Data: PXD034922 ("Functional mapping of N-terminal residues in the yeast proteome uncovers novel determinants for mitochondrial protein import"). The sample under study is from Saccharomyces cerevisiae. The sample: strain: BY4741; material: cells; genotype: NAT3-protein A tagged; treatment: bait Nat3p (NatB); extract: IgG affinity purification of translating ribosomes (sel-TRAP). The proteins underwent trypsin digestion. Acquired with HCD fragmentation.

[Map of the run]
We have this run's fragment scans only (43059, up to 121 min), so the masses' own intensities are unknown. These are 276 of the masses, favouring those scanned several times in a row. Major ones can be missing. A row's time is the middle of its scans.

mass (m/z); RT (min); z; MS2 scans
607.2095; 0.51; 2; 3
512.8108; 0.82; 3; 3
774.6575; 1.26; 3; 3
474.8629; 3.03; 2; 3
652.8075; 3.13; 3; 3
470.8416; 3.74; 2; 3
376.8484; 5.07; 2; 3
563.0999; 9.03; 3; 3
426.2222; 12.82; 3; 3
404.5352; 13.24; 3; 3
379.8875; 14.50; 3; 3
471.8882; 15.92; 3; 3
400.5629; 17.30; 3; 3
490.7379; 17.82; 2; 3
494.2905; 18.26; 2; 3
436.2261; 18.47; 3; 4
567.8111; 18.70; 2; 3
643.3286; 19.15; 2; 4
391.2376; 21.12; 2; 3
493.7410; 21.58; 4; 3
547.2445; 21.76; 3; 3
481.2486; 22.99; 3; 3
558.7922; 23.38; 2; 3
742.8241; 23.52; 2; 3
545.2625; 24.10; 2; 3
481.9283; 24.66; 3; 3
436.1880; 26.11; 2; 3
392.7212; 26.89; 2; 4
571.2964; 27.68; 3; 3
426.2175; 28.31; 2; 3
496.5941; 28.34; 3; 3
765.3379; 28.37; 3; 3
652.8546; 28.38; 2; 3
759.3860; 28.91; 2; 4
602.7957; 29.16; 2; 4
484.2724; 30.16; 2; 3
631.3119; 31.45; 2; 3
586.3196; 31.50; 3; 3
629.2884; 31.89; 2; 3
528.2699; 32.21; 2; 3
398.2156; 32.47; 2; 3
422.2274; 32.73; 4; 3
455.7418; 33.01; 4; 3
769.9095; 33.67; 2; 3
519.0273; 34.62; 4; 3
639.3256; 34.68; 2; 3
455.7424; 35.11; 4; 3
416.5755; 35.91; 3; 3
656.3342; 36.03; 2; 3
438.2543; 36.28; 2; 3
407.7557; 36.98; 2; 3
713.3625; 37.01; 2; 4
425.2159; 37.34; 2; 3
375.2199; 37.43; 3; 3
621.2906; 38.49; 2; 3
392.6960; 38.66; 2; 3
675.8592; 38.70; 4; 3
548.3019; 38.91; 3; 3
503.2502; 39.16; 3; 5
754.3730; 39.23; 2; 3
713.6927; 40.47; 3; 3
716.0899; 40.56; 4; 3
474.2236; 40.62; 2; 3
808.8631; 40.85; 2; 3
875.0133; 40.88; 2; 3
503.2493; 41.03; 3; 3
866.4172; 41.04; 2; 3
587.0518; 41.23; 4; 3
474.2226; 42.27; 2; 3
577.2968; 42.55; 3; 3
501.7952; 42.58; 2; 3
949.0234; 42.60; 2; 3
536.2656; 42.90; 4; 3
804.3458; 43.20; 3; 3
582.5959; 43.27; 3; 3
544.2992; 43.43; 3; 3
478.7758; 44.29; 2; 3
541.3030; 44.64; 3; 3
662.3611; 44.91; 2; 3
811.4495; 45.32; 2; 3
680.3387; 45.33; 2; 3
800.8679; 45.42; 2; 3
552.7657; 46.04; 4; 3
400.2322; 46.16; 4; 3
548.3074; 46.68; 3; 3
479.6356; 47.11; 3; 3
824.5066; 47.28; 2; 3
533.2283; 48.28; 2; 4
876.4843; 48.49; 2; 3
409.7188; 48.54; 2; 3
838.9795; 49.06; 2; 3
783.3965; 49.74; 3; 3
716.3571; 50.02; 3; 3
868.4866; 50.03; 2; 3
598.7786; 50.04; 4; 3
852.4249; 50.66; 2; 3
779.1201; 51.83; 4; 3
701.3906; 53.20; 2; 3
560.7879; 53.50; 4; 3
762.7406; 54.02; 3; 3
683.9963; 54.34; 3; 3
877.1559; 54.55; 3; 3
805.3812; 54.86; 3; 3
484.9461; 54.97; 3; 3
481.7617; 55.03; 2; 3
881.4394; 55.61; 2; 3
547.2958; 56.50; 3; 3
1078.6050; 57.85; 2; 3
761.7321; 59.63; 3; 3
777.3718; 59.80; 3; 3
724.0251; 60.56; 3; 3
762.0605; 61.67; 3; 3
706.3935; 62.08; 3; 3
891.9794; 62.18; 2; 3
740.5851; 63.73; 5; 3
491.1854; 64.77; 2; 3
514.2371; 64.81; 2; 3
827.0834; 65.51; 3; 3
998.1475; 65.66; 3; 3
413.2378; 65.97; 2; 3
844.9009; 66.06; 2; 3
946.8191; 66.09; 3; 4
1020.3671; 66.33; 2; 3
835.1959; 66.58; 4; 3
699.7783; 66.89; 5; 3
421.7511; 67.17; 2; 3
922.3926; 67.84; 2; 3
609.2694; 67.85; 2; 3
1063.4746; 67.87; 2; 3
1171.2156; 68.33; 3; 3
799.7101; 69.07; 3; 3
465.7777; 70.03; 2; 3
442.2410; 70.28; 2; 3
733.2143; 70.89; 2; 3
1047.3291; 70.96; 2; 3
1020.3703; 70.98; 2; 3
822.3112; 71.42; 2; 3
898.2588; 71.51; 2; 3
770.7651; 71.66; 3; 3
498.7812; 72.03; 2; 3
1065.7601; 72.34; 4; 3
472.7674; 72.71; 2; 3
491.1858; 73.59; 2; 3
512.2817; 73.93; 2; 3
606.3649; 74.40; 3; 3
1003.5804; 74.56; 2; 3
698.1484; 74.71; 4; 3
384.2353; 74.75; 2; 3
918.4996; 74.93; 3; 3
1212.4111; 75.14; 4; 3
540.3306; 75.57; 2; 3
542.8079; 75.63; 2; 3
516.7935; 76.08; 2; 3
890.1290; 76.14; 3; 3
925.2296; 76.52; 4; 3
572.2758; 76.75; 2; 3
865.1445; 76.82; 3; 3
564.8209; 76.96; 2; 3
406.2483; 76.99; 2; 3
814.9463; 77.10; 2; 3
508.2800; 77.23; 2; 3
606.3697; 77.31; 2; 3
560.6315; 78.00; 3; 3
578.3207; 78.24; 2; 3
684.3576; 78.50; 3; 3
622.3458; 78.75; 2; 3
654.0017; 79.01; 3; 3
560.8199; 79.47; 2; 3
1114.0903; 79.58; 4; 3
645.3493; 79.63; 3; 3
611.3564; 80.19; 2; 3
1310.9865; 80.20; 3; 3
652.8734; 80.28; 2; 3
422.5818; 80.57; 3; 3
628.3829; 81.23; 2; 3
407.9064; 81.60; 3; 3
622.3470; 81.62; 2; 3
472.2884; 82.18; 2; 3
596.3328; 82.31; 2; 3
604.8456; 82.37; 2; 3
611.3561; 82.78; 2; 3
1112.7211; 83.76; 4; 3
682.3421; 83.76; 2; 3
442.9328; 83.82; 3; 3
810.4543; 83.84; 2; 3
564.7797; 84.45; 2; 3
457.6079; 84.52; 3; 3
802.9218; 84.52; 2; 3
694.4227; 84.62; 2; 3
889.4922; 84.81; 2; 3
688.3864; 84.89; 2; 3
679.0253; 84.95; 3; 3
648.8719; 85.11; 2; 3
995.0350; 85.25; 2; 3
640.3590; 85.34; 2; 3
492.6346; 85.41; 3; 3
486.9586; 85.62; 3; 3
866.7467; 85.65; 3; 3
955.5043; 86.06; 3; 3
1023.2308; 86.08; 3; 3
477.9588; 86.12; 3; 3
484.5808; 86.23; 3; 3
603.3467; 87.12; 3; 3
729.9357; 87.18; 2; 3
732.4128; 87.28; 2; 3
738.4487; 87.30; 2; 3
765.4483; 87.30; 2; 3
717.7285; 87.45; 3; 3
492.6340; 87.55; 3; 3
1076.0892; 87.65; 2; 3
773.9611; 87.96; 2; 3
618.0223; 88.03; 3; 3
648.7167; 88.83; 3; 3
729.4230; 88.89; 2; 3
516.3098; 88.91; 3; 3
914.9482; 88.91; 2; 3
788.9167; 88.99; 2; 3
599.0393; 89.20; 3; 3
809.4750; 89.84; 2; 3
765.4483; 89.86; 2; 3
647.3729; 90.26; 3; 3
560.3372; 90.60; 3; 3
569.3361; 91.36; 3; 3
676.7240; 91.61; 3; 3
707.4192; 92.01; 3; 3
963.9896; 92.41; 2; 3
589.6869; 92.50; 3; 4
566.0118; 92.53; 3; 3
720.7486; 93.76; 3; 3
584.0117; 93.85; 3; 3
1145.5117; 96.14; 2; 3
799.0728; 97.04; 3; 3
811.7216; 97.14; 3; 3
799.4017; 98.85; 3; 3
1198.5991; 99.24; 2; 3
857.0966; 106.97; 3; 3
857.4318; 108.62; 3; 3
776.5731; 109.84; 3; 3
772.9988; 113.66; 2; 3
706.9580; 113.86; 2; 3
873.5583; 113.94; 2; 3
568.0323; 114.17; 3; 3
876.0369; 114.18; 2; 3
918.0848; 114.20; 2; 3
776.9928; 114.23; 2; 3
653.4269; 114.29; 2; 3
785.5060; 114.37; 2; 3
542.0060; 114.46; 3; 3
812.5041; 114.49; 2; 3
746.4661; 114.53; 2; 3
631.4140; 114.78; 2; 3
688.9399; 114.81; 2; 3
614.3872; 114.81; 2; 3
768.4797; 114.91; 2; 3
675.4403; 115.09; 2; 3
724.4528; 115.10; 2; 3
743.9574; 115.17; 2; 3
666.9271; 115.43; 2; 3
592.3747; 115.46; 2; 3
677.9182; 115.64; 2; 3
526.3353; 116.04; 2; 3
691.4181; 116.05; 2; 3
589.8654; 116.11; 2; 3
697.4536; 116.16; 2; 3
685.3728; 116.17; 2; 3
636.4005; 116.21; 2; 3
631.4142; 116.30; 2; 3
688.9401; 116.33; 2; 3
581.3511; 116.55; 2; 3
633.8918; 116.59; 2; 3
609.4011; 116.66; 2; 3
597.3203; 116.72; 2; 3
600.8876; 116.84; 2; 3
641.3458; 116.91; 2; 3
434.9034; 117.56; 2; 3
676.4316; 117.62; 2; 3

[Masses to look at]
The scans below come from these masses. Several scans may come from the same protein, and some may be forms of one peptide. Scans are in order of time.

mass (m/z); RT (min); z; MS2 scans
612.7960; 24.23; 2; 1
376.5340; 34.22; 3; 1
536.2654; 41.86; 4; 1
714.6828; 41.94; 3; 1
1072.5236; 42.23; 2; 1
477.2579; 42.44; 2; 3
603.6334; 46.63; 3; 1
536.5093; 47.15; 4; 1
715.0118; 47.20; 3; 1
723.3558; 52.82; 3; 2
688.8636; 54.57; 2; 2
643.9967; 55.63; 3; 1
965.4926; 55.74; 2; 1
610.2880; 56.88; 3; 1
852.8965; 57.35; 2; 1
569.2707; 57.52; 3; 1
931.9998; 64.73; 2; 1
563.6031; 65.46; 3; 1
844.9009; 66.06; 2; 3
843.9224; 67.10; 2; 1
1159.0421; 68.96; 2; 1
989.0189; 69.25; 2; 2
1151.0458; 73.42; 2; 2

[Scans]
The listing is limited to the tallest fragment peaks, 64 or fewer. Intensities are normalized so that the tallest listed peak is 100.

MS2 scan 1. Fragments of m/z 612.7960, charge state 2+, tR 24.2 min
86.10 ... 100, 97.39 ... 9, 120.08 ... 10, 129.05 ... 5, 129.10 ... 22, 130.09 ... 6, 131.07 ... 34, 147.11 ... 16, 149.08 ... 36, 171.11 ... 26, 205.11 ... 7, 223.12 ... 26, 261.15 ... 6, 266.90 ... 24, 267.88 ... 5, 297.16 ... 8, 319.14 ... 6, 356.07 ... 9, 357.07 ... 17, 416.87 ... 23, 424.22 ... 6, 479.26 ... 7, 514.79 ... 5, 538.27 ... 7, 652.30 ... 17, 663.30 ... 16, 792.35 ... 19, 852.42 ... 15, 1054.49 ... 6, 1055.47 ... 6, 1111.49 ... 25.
Peak annotations: 147.11 [y1+]; 261.15 [y2+]; 424.22 [y3+]; 538.27 [y4+]; 652.30 [y5+]; 852.42 [y7+]; 1054.49 [y9+]; 1111.49 [y10+]; 171.11 [b2+]; 129.10 [y1-H2O+]; 130.09 [y1-NH3+]; 86.10 [immonium L/I]
Interpretation: IGSDSINNYNK
Estimated probability: 99%

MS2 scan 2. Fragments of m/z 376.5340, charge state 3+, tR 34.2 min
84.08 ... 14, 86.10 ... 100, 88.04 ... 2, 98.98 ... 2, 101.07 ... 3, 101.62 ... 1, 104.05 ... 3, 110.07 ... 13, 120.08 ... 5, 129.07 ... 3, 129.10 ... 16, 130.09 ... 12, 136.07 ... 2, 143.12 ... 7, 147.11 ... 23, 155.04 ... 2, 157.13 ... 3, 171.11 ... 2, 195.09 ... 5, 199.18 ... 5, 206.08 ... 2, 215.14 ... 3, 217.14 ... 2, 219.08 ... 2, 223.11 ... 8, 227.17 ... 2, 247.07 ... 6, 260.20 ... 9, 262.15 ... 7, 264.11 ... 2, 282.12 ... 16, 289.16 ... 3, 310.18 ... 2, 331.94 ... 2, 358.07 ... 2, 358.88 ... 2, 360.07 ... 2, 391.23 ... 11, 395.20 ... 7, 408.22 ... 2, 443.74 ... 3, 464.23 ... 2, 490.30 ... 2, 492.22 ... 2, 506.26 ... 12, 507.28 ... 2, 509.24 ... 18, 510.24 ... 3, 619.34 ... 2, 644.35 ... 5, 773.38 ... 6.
Peak annotations: 147.11 [y1+]; 260.20 [y2+]; 391.23 [y3+]; 506.26 [y4+]; 619.34 [y5+]; 310.18 [y5++]; 282.12 [b3+]; 395.20 [b4+]; 509.24 [b5+]; 129.10 [y1-H2O+]; 130.09 [y1-NH3+]; 264.11 [b3-H2O+]; 492.22 [b5-NH3+]; 195.09 [internal-GH]; 219.08 [internal-DM-CO]; 247.07 [internal-DM]; 84.08 [immonium K-NH3]; 86.10 [immonium L/I]; 88.04 [immonium D]; 104.05 [immonium M]; 110.07 [immonium H]
Interpretation: SGHINIDMLK
Estimated probability: 99%

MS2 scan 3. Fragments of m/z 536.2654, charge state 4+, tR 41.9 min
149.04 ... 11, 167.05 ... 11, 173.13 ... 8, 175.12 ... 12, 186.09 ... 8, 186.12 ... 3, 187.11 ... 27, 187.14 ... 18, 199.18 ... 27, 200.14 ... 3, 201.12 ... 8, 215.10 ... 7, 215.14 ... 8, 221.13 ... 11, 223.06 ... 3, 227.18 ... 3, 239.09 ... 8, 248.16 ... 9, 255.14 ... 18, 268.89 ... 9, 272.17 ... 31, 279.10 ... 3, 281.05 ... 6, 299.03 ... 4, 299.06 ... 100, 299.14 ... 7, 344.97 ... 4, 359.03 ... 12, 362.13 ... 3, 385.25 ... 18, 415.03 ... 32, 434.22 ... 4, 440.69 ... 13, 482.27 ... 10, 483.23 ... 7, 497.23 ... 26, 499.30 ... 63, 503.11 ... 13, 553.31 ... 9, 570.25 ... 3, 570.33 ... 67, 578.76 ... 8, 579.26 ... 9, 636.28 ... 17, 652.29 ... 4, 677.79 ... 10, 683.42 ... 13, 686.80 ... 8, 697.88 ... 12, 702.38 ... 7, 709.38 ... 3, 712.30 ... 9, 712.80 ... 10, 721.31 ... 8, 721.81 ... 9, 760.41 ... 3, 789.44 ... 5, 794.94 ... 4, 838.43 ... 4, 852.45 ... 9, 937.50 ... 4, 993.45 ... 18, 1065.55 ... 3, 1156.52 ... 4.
Peak annotations: 175.12 [y1+]; 272.17 [y2+]; 385.25 [y3+]; 499.30 [y4+]; 570.33 [y5+]; 683.42 [y6+]; 652.29 [b5+]; 440.69 [b7++]; 993.45 [b8+]; 497.23 [b8++]; 1156.52 [b9+]; 578.76 [b9++]; 636.28 [b10++]; 686.80 [b11++]; 255.14 [y2-NH3+]; 482.27 [y4-NH3+]; 553.31 [y5-NH3+]; 570.25 [b9-NH3++]; 677.79 [b11-H2O++]; 721.31 [b12-H2O++]; 721.81 [b12-NH3++]; 221.13 [a2+]; 173.13 [internal-SL-CO]; 186.09 [internal-AN]; 201.12 [internal-SL]; 279.10 [internal-YD]; 579.26 [b9++ iso1]
Interpretation: TFHEHNNLYDTSLANLPR
Estimated probability: 99%

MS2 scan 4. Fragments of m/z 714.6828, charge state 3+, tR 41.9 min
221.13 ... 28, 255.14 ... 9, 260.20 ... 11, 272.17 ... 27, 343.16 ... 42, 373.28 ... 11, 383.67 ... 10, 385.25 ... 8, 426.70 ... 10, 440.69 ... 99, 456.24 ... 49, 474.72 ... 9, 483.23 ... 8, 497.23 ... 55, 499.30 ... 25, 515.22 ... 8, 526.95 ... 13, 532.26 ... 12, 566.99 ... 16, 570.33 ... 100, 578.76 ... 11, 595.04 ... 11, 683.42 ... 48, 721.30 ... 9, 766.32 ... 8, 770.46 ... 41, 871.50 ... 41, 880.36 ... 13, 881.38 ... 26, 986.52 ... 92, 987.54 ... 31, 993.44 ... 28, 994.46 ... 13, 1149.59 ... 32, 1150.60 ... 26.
The same neutral mass as scan 3, in a different charge state and at about the same time. The peaks in common include scan 3's b8+, b8++, b9++, y2+, y3+, y4+, y5+ and y6+.
Peak annotations: 272.17 [y2+]; 385.25 [y3+]; 499.30 [y4+]; 570.33 [y5+]; 683.42 [y6+]; 770.46 [y7+]; 871.50 [y8+]; 986.52 [y9+]; 1149.59 [y10+]; 515.22 [b4+]; 766.32 [b6+]; 383.67 [b6++]; 880.36 [b7+]; 440.69 [b7++]; 993.44 [b8+]; 497.23 [b8++]; 578.76 [b9++]; 255.14 [y2-NH3+]; 721.30 [b12-H2O++]; 221.13 [a2+]
Interpretation: TFHEHNNLYDTSLANLPR
Estimated probability: 99%

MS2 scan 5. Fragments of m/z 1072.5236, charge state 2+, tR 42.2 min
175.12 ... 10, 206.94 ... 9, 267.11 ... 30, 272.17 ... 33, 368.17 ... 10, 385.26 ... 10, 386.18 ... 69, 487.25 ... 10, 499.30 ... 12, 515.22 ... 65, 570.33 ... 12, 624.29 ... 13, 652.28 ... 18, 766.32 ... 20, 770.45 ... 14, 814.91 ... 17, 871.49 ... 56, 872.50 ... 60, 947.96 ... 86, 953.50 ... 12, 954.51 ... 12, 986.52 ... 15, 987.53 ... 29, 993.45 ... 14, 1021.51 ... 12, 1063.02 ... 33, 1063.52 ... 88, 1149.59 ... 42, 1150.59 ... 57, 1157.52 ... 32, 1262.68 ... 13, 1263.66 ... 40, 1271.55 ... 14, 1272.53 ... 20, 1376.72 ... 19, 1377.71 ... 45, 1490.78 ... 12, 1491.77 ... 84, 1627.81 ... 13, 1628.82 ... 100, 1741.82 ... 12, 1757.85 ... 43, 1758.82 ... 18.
Peak annotations: 175.12 [y1+]; 272.17 [y2+]; 385.26 [y3+]; 499.30 [y4+]; 570.33 [y5+]; 770.45 [y7+]; 871.49 [y8+]; 986.52 [y9+]; 1149.59 [y10+]; 1262.68 [y11+]; 1376.72 [y12+]; 1490.78 [y13+]; 1627.81 [y14+]; 386.18 [b3+]; 515.22 [b4+]; 652.28 [b5+]; 766.32 [b6+]; 993.45 [b8+]; 1271.55 [b10+]; 368.17 [b3-H2O+]; 624.29 [a5+]; 1063.02 [precursor-NH3++]; 872.50 [y8+ iso1]; 987.53 [y9+ iso1]; 1063.52 [precursor-NH3++ iso1]; 1491.77 [y13+ iso1]; 1628.82 [y14+ iso1]
Interpretation: TFHEHNNLYDTSLANLPR selected as M+2
Estimated probability: 99%

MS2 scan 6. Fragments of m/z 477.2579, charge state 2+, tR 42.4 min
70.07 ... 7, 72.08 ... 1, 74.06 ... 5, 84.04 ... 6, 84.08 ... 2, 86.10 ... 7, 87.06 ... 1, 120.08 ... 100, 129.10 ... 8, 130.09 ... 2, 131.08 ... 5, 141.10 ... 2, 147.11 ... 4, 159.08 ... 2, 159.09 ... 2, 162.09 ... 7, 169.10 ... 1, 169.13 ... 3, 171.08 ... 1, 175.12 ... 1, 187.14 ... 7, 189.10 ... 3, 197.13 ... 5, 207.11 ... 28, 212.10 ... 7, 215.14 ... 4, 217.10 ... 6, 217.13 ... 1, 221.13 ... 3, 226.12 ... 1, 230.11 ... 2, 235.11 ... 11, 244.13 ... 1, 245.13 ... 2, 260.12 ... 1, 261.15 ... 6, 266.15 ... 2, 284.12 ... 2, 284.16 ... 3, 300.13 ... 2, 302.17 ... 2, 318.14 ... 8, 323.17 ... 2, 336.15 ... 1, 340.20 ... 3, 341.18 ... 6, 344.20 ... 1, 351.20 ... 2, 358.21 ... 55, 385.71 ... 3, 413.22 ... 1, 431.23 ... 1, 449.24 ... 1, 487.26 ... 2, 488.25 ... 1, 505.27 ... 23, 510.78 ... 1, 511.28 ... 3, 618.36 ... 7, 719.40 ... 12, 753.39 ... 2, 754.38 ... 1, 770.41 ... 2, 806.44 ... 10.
Peak annotations: 147.11 [y1+]; 261.15 [y2+]; 358.21 [y3+]; 505.27 [y4+]; 618.36 [y5+]; 719.40 [y6+]; 806.44 [y7+]; 235.11 [b2+]; 336.15 [b3+]; 449.24 [b4+]; 129.10 [y1-H2O+]; 130.09 [y1-NH3+]; 244.13 [y2-NH3+]; 340.20 [y3-H2O+]; 341.18 [y3-NH3+]; 487.26 [y4-H2O+]; 488.25 [y4-NH3+]; 351.20 [y6-H2O++]; 217.10 [b2-H2O+]; 318.14 [b3-H2O+]; 431.23 [b4-H2O+]; 207.11 [a2+]; 187.14 [internal-TL-CO]; 197.13 [internal-TL-H2O]; 212.10 [internal-PN]; 215.14 [internal-TL]; 217.13 [internal-FP-CO]; 245.13 [internal-FP]; 284.16 [internal-STL-H2O]; 302.17 [internal-STL]; 70.07 [immonium P]; 74.06 [immonium T]; 84.08 [immonium K-NH3]; 86.10 [immonium L/I]; 87.06 [immonium N]; 120.08 [immonium F]
Interpretation: FSTLFPNK
Estimated probability: 99%

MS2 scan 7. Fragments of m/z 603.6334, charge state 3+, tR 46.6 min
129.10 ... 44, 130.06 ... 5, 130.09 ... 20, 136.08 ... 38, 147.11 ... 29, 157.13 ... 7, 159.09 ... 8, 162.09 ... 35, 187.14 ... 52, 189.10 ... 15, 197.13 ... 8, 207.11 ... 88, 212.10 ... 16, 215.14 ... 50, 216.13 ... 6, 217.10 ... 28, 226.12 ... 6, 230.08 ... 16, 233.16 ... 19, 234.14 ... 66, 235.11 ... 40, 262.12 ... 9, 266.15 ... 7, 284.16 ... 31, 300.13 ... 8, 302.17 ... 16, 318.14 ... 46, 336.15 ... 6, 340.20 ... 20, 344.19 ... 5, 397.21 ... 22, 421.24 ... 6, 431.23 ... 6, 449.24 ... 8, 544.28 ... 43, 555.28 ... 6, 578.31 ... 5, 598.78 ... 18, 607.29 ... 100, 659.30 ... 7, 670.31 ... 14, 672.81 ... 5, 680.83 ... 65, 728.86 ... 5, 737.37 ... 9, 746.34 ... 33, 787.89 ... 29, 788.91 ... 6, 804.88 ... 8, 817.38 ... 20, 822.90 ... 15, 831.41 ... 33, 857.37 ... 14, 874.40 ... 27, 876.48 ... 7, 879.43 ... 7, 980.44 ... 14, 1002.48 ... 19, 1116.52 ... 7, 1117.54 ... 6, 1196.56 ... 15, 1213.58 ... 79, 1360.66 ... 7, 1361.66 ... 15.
Against scan 6, this peptide measures about 855.38 Da heavier. Recurring here: scan 6's b2+, b3+, b4+ and y1+. Shifted by that mass: that scan's y2+ to 1116.52 (y9+ here), y3+ to 1213.58 (y10+ here).
Peak annotations: 147.11 [y1+]; 234.14 [y2+]; 397.21 [y3+]; 544.28 [y4+]; 659.30 [y5+]; 746.34 [y6+]; 874.40 [y7+]; 1002.48 [y8+]; 1116.52 [y9+]; 1213.58 [y10+]; 607.29 [y10++]; 680.83 [y11++]; 737.37 [y12++]; 787.89 [y13++]; 831.41 [y14++]; 235.11 [b2+]; 336.15 [b3+]; 449.24 [b4+]; 129.10 [y1-H2O+]; 130.09 [y1-NH3+]; 216.13 [y2-H2O+]; 857.37 [y7-NH3+]; 1196.56 [y10-NH3+]; 598.78 [y10-NH3++]; 728.86 [y12-NH3++]; 217.10 [b2-H2O+]; 318.14 [b3-H2O+]; 431.23 [b4-H2O+]; 207.11 [a2+]; 421.24 [a4+]; 187.14 [internal-TL-CO]; 197.13 [internal-TL-H2O]; 212.10 [internal-PN]; 215.14 [internal-TL]; 284.16 [internal-STL-H2O]; 302.17 [internal-STL]; 340.20 [internal-PNK]; 344.19 [internal-KQS]; 670.31 [internal-PNKQSD]; 136.08 [immonium Y]
Interpretation: FSTLFPNKQSDFYSK
Estimated probability: 99%

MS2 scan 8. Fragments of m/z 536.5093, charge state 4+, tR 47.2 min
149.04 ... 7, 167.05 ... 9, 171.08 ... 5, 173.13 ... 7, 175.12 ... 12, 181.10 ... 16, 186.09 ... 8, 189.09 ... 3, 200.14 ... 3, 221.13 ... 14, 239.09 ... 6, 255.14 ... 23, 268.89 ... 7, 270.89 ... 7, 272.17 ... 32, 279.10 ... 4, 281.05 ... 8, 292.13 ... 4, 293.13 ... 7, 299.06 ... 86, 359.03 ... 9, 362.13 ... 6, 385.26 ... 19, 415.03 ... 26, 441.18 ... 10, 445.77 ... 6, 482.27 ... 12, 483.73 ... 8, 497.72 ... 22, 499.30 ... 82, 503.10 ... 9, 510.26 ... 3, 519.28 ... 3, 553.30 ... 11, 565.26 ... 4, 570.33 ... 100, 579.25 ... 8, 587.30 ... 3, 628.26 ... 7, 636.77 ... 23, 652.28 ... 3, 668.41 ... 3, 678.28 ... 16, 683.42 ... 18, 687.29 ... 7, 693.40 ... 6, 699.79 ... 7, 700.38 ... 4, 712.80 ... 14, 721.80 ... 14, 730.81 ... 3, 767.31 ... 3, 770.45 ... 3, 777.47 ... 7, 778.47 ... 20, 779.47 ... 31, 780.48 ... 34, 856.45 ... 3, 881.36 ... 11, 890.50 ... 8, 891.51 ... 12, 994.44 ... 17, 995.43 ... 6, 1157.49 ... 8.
Compared with scan 3, the neutral mass is about 0.98 Da heavier. Recurring here: that scan's b5+, y1+, y2+, y3+, y4+, y5+ and y6+. Shifted by that mass, divided by the ion's charge: scan 3's b7++ to 441.18, b8+ to 994.44, b8++ to 497.72, b9+ to 1157.49, b9++ to 579.25.
Peak annotations: 175.12 [y1+]; 272.17 [y2+]; 385.26 [y3+]; 499.30 [y4+]; 570.33 [y5+]; 683.42 [y6+]; 770.45 [y7+]; 652.28 [b5+]; 767.31 [b6+]; 881.36 [b7+]; 441.18 [b7++]; 994.44 [b8+]; 497.72 [b8++]; 1157.49 [b9+]; 579.25 [b9++]; 636.77 [b10++]; 687.29 [b11++]; 730.81 [b12++]; 255.14 [y2-NH3+]; 482.27 [y4-NH3+]; 553.30 [y5-NH3+]; 628.26 [b10-NH3++]; 678.28 [b11-H2O++]; 721.80 [b12-H2O++]; 221.13 [a2+]; 171.08 [internal-TS-H2O]; 186.09 [internal-AN]; 189.09 [internal-TS]; 279.10 [internal-YD]
Interpretation: TFHEHN[Deamidated]NLYDTSLANLPR
Estimated probability: 85%
Alternatives: TFHEHNN[Deamidated]LYDTSLANLPR (10%)
Same sequence; the site is what is uncertain.

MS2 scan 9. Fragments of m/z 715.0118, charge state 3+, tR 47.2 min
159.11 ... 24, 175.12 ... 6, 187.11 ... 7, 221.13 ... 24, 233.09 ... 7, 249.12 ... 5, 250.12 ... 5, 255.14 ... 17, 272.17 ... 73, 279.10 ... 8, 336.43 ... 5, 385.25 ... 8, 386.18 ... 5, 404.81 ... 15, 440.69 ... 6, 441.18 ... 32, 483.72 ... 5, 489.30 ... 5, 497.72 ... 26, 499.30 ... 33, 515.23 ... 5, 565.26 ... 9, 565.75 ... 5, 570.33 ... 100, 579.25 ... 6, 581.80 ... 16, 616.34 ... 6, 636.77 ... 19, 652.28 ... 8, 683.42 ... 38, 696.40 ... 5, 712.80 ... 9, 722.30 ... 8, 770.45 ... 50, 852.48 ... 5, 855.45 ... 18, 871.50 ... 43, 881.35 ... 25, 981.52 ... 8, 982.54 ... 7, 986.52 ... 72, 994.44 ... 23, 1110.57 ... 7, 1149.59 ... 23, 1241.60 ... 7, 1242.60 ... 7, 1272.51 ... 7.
Same neutral mass as scan 8, in a different charge state and at about the same time. A modification may sit on another residue here, which would move the fragments between the two sites. Recurring here: that scan's b10++, y1+, y2+, y3+, y4+, y5+, y6+ and y7+.
Peak annotations: 175.12 [y1+]; 272.17 [y2+]; 385.25 [y3+]; 499.30 [y4+]; 570.33 [y5+]; 683.42 [y6+]; 770.45 [y7+]; 871.50 [y8+]; 986.52 [y9+]; 1149.59 [y10+]; 249.12 [b2+]; 386.18 [b3+]; 515.23 [b4+]; 652.28 [b5+]; 881.35 [b7+]; 441.18 [b7++]; 994.44 [b8+]; 497.72 [b8++]; 579.25 [b9++]; 1272.51 [b10+]; 636.77 [b10++]; 255.14 [y2-NH3+]; 722.30 [b12-NH3++]; 221.13 [a2+]; 279.10 [internal-YD]
Interpretation: TFHEHNN[Deamidated]LYDTSLANLPR
Estimated probability: 50%
Alternatives: TFHEHN[Deamidated]NLYDTSLANLPR (45%)
Same sequence; the site is what is uncertain.

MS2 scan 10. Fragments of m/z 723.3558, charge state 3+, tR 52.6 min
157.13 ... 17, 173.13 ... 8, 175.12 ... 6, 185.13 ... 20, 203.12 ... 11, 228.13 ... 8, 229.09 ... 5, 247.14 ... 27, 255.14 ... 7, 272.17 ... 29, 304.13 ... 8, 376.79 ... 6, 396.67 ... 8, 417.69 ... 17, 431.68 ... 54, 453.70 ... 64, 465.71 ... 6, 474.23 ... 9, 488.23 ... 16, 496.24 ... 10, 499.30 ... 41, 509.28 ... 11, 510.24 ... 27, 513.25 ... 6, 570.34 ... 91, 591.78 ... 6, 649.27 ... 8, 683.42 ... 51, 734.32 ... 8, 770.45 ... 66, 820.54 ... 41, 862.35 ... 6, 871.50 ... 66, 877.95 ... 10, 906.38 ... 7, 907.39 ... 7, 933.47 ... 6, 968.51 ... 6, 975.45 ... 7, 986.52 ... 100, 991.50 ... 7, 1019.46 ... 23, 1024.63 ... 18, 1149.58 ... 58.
Against scan 3, this peptide measures about 26.01 Da heavier. Recurring here: scan 3's y1+, y2+, y4+, y5+ and y6+. Moved by the same mass, divided by the ion's charge: scan 3's b7++ to 453.70, b8+ to 1019.46, b8++ to 510.24, b9++ to 591.78, b10++ to 649.27.
Peak annotations: 175.12 [y1+]; 272.17 [y2+]; 499.30 [y4+]; 570.34 [y5+]; 683.42 [y6+]; 770.45 [y7+]; 871.50 [y8+]; 986.52 [y9+]; 1149.58 [y10+]; 396.67 [b6++]; 906.38 [b7+]; 453.70 [b7++]; 1019.46 [b8+]; 510.24 [b8++]; 591.78 [b9++]; 649.27 [b10++]; 255.14 [y2-NH3+]; 968.51 [y9-H2O+]; 734.32 [b12-H2O++]; 247.14 [a2+]; 157.13 [internal-LA-CO]; 185.13 [internal-LA]; 228.13 [internal-NL]; 907.39 [b7+ iso1]
Interpretation: [Delta:H(2)C(2)]-TFHEHNNLYDTSLANLPR
Estimated probability: 55%
Alternatives: something else (45%)

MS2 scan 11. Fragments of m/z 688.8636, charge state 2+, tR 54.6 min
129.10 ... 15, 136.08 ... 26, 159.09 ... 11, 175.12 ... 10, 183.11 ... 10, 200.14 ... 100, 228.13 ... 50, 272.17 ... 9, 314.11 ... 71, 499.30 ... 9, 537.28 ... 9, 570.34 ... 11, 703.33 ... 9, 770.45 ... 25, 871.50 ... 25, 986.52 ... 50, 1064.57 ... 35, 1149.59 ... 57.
Against scan 4, this peptide measures about 765.31 Da lighter. The peaks in common include that scan's y2+, y4+, y5+, y7+, y8+, y9+ and y10+.
Peak annotations: 175.12 [y1+]; 272.17 [y2+]; 499.30 [y4+]; 570.34 [y5+]; 770.45 [y7+]; 871.50 [y8+]; 986.52 [y9+]; 1149.59 [y10+]; 228.13 [b2+]; 200.14 [a2+]; 136.08 [immonium Y]
Interpretation: NLYDTSLANLPR
Estimated probability: 99%

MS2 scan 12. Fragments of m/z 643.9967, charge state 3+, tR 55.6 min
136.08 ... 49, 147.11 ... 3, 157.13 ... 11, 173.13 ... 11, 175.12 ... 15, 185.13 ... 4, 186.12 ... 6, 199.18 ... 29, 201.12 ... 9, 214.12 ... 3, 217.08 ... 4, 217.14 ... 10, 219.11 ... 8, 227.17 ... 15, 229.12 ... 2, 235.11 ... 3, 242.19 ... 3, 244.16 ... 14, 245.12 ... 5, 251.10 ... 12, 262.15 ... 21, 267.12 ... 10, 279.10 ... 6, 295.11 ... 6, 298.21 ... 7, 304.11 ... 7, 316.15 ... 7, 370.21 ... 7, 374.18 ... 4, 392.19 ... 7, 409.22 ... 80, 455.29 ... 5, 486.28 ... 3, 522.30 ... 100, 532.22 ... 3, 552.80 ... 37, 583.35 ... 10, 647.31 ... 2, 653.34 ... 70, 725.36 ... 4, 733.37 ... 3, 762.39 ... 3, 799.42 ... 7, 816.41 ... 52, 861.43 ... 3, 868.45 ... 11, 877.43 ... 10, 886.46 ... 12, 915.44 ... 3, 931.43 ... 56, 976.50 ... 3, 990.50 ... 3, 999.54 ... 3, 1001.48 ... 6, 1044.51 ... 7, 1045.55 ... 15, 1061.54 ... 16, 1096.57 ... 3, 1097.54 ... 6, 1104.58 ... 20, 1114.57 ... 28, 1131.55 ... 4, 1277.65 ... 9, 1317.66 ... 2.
Peak annotations: 175.12 [y1+]; 262.15 [y2+]; 409.22 [y3+]; 522.30 [y4+]; 653.34 [y5+]; 816.41 [y6+]; 931.43 [y7+]; 1044.51 [y8+]; 1131.55 [y9+]; 242.19 [b2+]; 455.29 [b4+]; 583.35 [b5+]; 799.42 [b7+]; 886.46 [b8+]; 999.54 [b9+]; 1114.57 [b10+]; 245.12 [y2-NH3+]; 392.19 [y3-NH3+]; 868.45 [b8-H2O+]; 1096.57 [b10-H2O+]; 1097.54 [b10-NH3+]; 173.13 [internal-SL-CO]; 186.12 [internal-NV-CO]; 201.12 [internal-SL]; 214.12 [internal-NV]; 217.08 [internal-TD]; 229.12 [internal-LD]; 235.11 [internal-FS]; 251.10 [internal-DY-CO]; 267.12 [internal-YM-CO]; 279.10 [internal-DY]; 295.11 [internal-YM]; 304.11 [internal-TDS]; 316.15 [internal-DSL]; 136.08 [immonium Y]
Interpretation: IKNVQTDSLDYMIFSR
Estimated probability: 99%

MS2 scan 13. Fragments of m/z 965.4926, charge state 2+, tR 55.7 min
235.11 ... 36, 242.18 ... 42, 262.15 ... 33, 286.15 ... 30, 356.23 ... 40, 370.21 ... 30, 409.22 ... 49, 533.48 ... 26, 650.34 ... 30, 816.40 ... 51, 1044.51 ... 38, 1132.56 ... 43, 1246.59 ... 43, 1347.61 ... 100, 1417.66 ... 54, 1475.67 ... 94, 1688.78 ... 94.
The same neutral mass as scan 12, in a different charge state and at about the same time. Recurring here: scan 12's b2+, y2+, y3+, y6+ and y8+.
Peak annotations: 262.15 [y2+]; 409.22 [y3+]; 816.40 [y6+]; 1044.51 [y8+]; 1246.59 [y10+]; 1347.61 [y11+]; 1475.67 [y12+]; 1688.78 [y14+]; 242.18 [b2+]; 356.23 [b3+]; 235.11 [internal-FS]
Interpretation: IKNVQTDSLDYMIFSR
Estimated probability: 98%

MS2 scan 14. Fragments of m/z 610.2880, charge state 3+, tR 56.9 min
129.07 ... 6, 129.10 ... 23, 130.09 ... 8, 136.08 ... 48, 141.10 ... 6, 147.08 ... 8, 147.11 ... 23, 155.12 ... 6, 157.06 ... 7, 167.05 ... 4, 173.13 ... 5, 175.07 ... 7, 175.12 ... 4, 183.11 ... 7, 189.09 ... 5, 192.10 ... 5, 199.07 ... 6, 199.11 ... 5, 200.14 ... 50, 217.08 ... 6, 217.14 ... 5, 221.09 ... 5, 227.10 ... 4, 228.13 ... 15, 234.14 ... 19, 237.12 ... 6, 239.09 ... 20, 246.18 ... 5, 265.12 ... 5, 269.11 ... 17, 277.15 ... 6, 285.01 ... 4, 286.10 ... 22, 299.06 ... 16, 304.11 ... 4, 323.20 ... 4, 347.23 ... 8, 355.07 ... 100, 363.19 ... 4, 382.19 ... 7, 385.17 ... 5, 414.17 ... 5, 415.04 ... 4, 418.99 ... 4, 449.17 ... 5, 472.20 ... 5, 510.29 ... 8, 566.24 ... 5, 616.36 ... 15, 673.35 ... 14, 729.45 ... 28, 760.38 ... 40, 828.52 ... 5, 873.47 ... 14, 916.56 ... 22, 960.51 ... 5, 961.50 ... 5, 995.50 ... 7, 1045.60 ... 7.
Peak annotations: 147.11 [y1+]; 234.14 [y2+]; 347.23 [y3+]; 510.29 [y4+]; 673.35 [y5+]; 760.38 [y6+]; 873.47 [y7+]; 265.12 [b2+]; 566.24 [b5+]; 129.10 [y1-H2O+]; 130.09 [y1-NH3+]; 449.17 [b4-H2O+]; 237.12 [a2+]; 286.10 [internal-TDS-H2O]; 304.11 [internal-TDS]; 414.17 [internal-SYY]; 136.08 [immonium Y]
Interpretation: YTDSVSESSLSYYLSK
Estimated probability: 99%

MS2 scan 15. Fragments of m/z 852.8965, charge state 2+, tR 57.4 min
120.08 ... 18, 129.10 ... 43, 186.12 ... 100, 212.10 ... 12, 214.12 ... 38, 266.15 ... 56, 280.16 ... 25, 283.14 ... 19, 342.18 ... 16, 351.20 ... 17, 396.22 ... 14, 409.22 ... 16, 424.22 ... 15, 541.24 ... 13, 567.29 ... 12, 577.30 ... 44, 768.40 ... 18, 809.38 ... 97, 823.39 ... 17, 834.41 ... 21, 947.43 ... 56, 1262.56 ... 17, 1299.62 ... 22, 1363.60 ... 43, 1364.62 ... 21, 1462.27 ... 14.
Peak annotations: 409.22 [y3+]; 947.43 [y7+]; 1262.56 [y10+]; 1363.60 [y11+]; 214.12 [b2+]; 342.18 [b3+]; 768.40 [y6-CH4SO+]; 1299.62 [y11-CH4SO+]; 186.12 [a2+]; 120.08 [immonium F]
Interpretation: NVQTDSLDYM[Oxidation]IFSR
Estimated probability: 90%

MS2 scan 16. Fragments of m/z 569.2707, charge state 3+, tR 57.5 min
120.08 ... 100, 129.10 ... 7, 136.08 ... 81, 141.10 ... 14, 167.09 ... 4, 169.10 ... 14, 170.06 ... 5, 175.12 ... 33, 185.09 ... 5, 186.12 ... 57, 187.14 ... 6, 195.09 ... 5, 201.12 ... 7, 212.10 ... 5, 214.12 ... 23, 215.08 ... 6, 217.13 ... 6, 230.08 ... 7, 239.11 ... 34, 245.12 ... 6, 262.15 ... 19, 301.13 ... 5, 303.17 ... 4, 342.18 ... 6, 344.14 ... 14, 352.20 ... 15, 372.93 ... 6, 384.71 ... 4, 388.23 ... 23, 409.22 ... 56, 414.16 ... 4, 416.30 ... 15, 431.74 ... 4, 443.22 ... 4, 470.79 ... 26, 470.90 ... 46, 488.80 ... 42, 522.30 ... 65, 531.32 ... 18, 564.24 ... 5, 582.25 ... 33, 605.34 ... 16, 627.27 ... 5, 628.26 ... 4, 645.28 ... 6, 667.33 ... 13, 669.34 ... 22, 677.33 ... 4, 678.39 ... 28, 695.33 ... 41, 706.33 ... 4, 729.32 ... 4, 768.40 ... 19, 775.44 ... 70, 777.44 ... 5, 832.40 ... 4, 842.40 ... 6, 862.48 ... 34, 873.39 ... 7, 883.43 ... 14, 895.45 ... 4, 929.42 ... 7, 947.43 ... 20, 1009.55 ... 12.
Peak annotations: 175.12 [y1+]; 262.15 [y2+]; 409.22 [y3+]; 522.30 [y4+]; 669.34 [y5+]; 832.40 [y6+]; 947.43 [y7+]; 214.12 [b2+]; 342.18 [b3+]; 443.22 [b4+]; 645.28 [b6+]; 873.39 [b8+]; 245.12 [y2-NH3+]; 605.34 [y5-CH4SO+]; 768.40 [y6-CH4SO+]; 883.43 [y7-CH4SO+]; 929.42 [y7-H2O+]; 627.27 [b6-H2O+]; 628.26 [b6-NH3+]; 186.12 [a2+]; 201.12 [internal-SL]; 120.08 [immonium F]; 136.08 [immonium Y]
Interpretation: NVQTDSLDYM[Oxidation]IFSR selected as M+1
Estimated probability: 99%

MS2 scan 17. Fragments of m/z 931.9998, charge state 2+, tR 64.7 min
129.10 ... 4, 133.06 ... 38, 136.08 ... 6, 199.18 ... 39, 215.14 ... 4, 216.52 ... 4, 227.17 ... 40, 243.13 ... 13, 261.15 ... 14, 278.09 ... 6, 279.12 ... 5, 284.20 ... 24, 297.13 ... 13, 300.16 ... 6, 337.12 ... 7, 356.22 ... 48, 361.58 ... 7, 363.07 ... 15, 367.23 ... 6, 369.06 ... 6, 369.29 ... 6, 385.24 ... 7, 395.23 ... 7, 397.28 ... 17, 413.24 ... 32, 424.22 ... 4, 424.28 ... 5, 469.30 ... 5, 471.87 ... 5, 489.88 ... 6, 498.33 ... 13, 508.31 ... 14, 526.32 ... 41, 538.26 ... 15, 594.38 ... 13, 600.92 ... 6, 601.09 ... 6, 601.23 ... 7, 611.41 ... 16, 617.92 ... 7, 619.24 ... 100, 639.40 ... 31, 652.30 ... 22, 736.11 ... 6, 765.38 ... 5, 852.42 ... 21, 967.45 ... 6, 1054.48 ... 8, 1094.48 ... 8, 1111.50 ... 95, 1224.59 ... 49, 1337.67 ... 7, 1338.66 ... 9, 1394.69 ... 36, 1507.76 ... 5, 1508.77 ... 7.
Against scan 1, this peptide measures about 638.41 Da heavier. The peaks in common include that scan's y2+, y3+, y4+, y5+, y7+, y9+ and y10+.
Peak annotations: 261.15 [y2+]; 424.22 [y3+]; 538.26 [y4+]; 652.30 [y5+]; 765.38 [y6+]; 852.42 [y7+]; 967.45 [y8+]; 1054.48 [y9+]; 1111.50 [y10+]; 1224.59 [y11+]; 1337.67 [y12+]; 1394.69 [y13+]; 1507.76 [y14+]; 227.17 [b2+]; 356.22 [b3+]; 469.30 [b4+]; 526.32 [b5+]; 639.40 [b6+]; 129.10 [y1-H2O+]; 1094.48 [y10-NH3+]; 508.31 [b5-H2O+]; 199.18 [a2+]; 498.33 [a5+]; 611.41 [a6+]; 215.14 [internal-LE-CO]; 243.13 [internal-LE]; 284.20 [internal-LGL]; 300.16 [internal-ELG]; 397.28 [internal-LGLI]; 413.24 [internal-LELG]; 136.08 [immonium Y]; 1508.77 [y14+ iso1]
Interpretation: ILELGLIGSDSINNYNK
Estimated probability: 99%

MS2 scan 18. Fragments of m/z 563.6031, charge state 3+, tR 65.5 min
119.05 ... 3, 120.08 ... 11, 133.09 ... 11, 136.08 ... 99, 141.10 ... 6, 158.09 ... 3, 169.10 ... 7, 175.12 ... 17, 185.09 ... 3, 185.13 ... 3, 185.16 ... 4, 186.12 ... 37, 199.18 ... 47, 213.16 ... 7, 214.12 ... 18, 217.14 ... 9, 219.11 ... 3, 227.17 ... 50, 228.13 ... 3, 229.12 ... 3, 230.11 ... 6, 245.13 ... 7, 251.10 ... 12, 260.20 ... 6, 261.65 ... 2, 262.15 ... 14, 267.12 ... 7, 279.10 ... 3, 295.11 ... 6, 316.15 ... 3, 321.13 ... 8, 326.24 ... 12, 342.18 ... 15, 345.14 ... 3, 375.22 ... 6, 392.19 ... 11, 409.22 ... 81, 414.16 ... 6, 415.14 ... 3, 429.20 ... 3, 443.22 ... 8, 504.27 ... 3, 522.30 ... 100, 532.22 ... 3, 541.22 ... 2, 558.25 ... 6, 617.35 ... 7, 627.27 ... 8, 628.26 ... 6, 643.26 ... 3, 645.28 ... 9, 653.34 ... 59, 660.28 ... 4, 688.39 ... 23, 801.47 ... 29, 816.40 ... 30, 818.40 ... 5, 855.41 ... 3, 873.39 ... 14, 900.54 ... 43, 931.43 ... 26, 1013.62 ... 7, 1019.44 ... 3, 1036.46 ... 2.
Against scan 15, this peptide measures about 15.99 Da lighter. Shared peaks include that scan's b2+, b3+ and y3+. Shifted by that mass: scan 15's y7+ to 931.43.
Peak annotations: 175.12 [y1+]; 262.15 [y2+]; 409.22 [y3+]; 522.30 [y4+]; 261.65 [y4++]; 653.34 [y5+]; 816.40 [y6+]; 931.43 [y7+]; 214.12 [b2+]; 342.18 [b3+]; 443.22 [b4+]; 558.25 [b5+]; 645.28 [b6+]; 873.39 [b8+]; 1036.46 [b9+]; 158.09 [y1-NH3+]; 245.13 [y2-NH3+]; 392.19 [y3-NH3+]; 541.22 [b5-NH3+]; 627.27 [b6-H2O+]; 1019.44 [b9-NH3+]; 186.12 [a2+]; 228.13 [internal-VQ]; 229.12 [internal-LD]; 230.11 [internal-QT]; 251.10 [internal-DY-CO]; 267.12 [internal-YM-CO]; 279.10 [internal-DY]; 295.11 [internal-YM]; 316.15 [internal-DSL]; 345.14 [internal-QTD]; 120.08 [immonium F]; 136.08 [immonium Y]
Interpretation: NVQTDSLDYMIFSR
Estimated probability: 99%
Probable second peptide in the scan: ILVLALEDLK, charge 2, m/z 563.86; its peaks: 227.17 [b2+]; 260.20 [y2+]; 326.24 [b3+]; 375.22 [y3+]; 617.35 [y5+]; 688.39 [y6+]; 801.47 [y7+]; 900.54 [y8+]; 1013.62 [y9+]

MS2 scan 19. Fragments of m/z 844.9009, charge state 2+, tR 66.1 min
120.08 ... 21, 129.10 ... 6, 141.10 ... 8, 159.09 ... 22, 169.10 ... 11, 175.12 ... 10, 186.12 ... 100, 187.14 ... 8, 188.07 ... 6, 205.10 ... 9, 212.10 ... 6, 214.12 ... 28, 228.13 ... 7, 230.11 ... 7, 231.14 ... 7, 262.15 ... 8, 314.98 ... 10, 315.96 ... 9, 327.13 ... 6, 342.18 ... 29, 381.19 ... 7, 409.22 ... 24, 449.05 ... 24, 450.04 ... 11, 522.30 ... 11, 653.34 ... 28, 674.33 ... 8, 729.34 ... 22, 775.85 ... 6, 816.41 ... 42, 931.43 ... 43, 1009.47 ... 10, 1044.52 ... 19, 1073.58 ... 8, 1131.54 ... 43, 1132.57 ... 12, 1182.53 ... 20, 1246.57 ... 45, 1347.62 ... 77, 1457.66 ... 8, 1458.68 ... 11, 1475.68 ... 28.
Same neutral mass as scan 18, in a different charge state. Shared peaks include that scan's b3+, y1+, y2+, y3+, y4+, y5+, y6+ and y7+.
Peak annotations: 175.12 [y1+]; 262.15 [y2+]; 409.22 [y3+]; 522.30 [y4+]; 653.34 [y5+]; 816.41 [y6+]; 931.43 [y7+]; 1044.52 [y8+]; 1131.54 [y9+]; 1246.57 [y10+]; 1347.62 [y11+]; 1475.68 [y12+]; 214.12 [b2+]; 342.18 [b3+]; 1457.66 [y12-H2O+]; 729.34 [y12-H2O++]; 186.12 [a2+]; 212.10 [internal-QT-H2O]; 228.13 [internal-VQ]; 230.11 [internal-QT]; 120.08 [immonium F]
Interpretation: NVQTDSLDYMIFSR
Estimated probability: 99%

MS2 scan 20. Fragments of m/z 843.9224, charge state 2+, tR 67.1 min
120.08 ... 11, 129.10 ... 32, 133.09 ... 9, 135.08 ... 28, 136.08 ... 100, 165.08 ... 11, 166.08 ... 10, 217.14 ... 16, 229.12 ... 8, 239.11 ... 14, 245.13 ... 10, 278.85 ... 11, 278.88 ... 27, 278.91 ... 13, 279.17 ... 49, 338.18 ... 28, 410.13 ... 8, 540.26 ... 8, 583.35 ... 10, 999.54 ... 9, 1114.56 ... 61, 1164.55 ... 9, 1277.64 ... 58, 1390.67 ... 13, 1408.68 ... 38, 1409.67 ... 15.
Compared with scan 12, the neutral mass is about 243.14 Da lighter. Recurring here: scan 12's b5+, b9+ and b10+. Moved by the same mass: that scan's y3+ to 166.08 (y1+ here), y4+ to 279.17 (y2+ here).
Peak annotations: 166.08 [y1+]; 279.17 [y2+]; 583.35 [b5+]; 999.54 [b9+]; 1114.56 [b10+]; 1277.64 [b11+]; 1408.68 [b12+]; 1390.67 [b12-H2O+]; 217.14 [internal-MI-CO]; 229.12 [internal-LD]; 245.13 [internal-MI]; 120.08 [immonium F]; 136.08 [immonium Y]
Interpretation: IKNVQTDSLDYMIF
Estimated probability: 90%

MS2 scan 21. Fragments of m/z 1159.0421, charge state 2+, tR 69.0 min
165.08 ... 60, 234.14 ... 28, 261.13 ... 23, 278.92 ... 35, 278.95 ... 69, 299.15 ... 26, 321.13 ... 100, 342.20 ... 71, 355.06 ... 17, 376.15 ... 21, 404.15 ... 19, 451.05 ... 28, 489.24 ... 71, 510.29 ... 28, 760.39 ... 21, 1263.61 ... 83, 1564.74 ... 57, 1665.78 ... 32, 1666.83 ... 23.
Against scan 14, the neutral mass is about 488.23 Da heavier. Shared peaks include scan 14's y2+, y4+ and y6+.
Peak annotations: 234.14 [y2+]; 510.29 [y4+]; 760.39 [y6+]; 1263.61 [y11+]; 1564.74 [y14+]; 1665.78 [y15+]; 342.20 [b3+]; 489.24 [b4+]; 261.13 [internal-IM[Oxidation]]; 376.15 [internal-DIM[Oxidation]]
Interpretation: LDIM[Oxidation]YTDSVSESSLSYYLSK
Estimated probability: 90%

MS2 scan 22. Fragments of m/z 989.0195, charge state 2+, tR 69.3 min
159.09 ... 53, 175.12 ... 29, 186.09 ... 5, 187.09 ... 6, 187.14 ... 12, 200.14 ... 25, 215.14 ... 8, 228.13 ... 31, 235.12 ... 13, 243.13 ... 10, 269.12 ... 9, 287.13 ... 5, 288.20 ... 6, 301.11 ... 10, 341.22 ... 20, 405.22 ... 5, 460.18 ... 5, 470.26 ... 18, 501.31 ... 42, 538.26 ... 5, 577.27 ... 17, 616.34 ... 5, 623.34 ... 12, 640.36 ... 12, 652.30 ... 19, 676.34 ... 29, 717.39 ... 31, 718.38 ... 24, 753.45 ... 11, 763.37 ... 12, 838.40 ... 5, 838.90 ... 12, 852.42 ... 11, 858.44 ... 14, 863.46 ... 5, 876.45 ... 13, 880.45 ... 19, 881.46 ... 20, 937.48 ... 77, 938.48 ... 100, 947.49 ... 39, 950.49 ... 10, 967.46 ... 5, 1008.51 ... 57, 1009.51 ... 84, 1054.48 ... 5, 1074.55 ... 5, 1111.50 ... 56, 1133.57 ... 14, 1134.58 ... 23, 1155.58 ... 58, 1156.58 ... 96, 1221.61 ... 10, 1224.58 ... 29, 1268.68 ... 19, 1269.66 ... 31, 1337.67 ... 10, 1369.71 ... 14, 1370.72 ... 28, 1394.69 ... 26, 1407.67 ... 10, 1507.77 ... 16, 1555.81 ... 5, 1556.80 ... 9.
Relative to scan 17, this peptide measures about 114.04 Da heavier. Recurring here: scan 17's y5+, y7+, y9+, y10+, y11+, y12+, y13+ and y14+. Moved by the same mass: scan 17's b2+ to 341.22 (b3+ here), b3+ to 470.26 (b4+ here), b5+ to 640.36 (b6+ here), b6+ to 753.45 (b7+ here).
Peak annotations: 538.26 [y4+]; 652.30 [y5+]; 852.42 [y7+]; 1054.48 [y9+]; 1111.50 [y10+]; 1224.58 [y11+]; 1337.67 [y12+]; 1394.69 [y13+]; 1507.77 [y14+]; 228.13 [b2+]; 341.22 [b3+]; 470.26 [b4+]; 640.36 [b6+]; 753.45 [b7+]; 623.34 [b6-NH3+]; 200.14 [a2+]
Interpretation: NILELGLIGSDSINNYNK
Estimated probability: 99%

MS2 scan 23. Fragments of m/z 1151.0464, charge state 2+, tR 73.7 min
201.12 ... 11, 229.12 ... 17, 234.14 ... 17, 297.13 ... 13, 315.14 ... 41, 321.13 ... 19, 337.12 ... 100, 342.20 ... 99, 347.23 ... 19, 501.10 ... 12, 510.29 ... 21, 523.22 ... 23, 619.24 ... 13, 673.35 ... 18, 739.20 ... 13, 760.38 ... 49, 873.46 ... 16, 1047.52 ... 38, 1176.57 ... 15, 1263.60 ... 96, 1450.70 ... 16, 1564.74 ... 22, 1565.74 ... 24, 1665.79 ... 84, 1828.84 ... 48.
Against scan 21, the neutral mass is about 15.99 Da lighter. Shared peaks include scan 21's b3+, y2+, y4+, y6+, y11+, y14+ and y15+.
Peak annotations: 234.14 [y2+]; 347.23 [y3+]; 510.29 [y4+]; 673.35 [y5+]; 760.38 [y6+]; 873.46 [y7+]; 1047.52 [y9+]; 1176.57 [y10+]; 1263.60 [y11+]; 1564.74 [y14+]; 1665.79 [y15+]; 1828.84 [y16+]; 229.12 [b2+]; 342.20 [b3+]; 201.12 [a2+]; 523.22 [internal-DIMY]; 1565.74 [y14+ iso1]
Interpretation: LDIMYTDSVSESSLSYYLSK
Estimated probability: 99%

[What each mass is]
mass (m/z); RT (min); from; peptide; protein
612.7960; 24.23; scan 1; IGSDSINNYNK; MDM20
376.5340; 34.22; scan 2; SGHINIDMLK; MDM20
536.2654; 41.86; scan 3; TFHEHNNLYDTSLANLPR; MDM20
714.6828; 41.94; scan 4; TFHEHNNLYDTSLANLPR; MDM20
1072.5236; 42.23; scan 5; TFHEHNNLYDTSLANLPR selected as M+2; MDM20
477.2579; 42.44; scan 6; FSTLFPNK; MDM20
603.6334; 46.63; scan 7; FSTLFPNKQSDFYSK; MDM20
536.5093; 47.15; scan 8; TFHEHN[Deamidated]NLYDTSLANLPR (site uncertain); MDM20
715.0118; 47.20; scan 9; TFHEHNN[Deamidated]LYDTSLANLPR (site uncertain); MDM20
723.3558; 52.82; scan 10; [Delta:H(2)C(2)]-TFHEHNNLYDTSLANLPR (uncertain); MDM20, if the peptide is right
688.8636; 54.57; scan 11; NLYDTSLANLPR; MDM20
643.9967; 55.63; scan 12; IKNVQTDSLDYMIFSR; MDM20
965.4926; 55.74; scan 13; IKNVQTDSLDYMIFSR; MDM20
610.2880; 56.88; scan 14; YTDSVSESSLSYYLSK; MDM20
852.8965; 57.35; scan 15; NVQTDSLDYM[Oxidation]IFSR; MDM20
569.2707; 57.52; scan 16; NVQTDSLDYM[Oxidation]IFSR selected as M+1; MDM20
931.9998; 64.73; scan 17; ILELGLIGSDSINNYNK; MDM20
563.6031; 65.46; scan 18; NVQTDSLDYMIFSR; MDM20
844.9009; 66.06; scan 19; NVQTDSLDYMIFSR; MDM20
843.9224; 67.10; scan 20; IKNVQTDSLDYMIF; MDM20
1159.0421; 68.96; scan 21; LDIM[Oxidation]YTDSVSESSLSYYLSK; MDM20
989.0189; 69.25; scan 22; NILELGLIGSDSINNYNK; MDM20
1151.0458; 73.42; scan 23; LDIMYTDSVSESSLSYYLSK; MDM20

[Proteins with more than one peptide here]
- Scans 1, 2, 3, 4, 5, 6, 7, 8, 9, 11, 12, 13, 14, 15, 16, 17, 18, 19, 20, 21, 22 and 23: 13 peptides of N-terminal acetyltransferase B complex subunit MDM20 (MDM20, Q12387). These scans cover residues 305-324, 339-348, 366-383 and 467-515 of its 796 residues. Scan 10 may belong here too.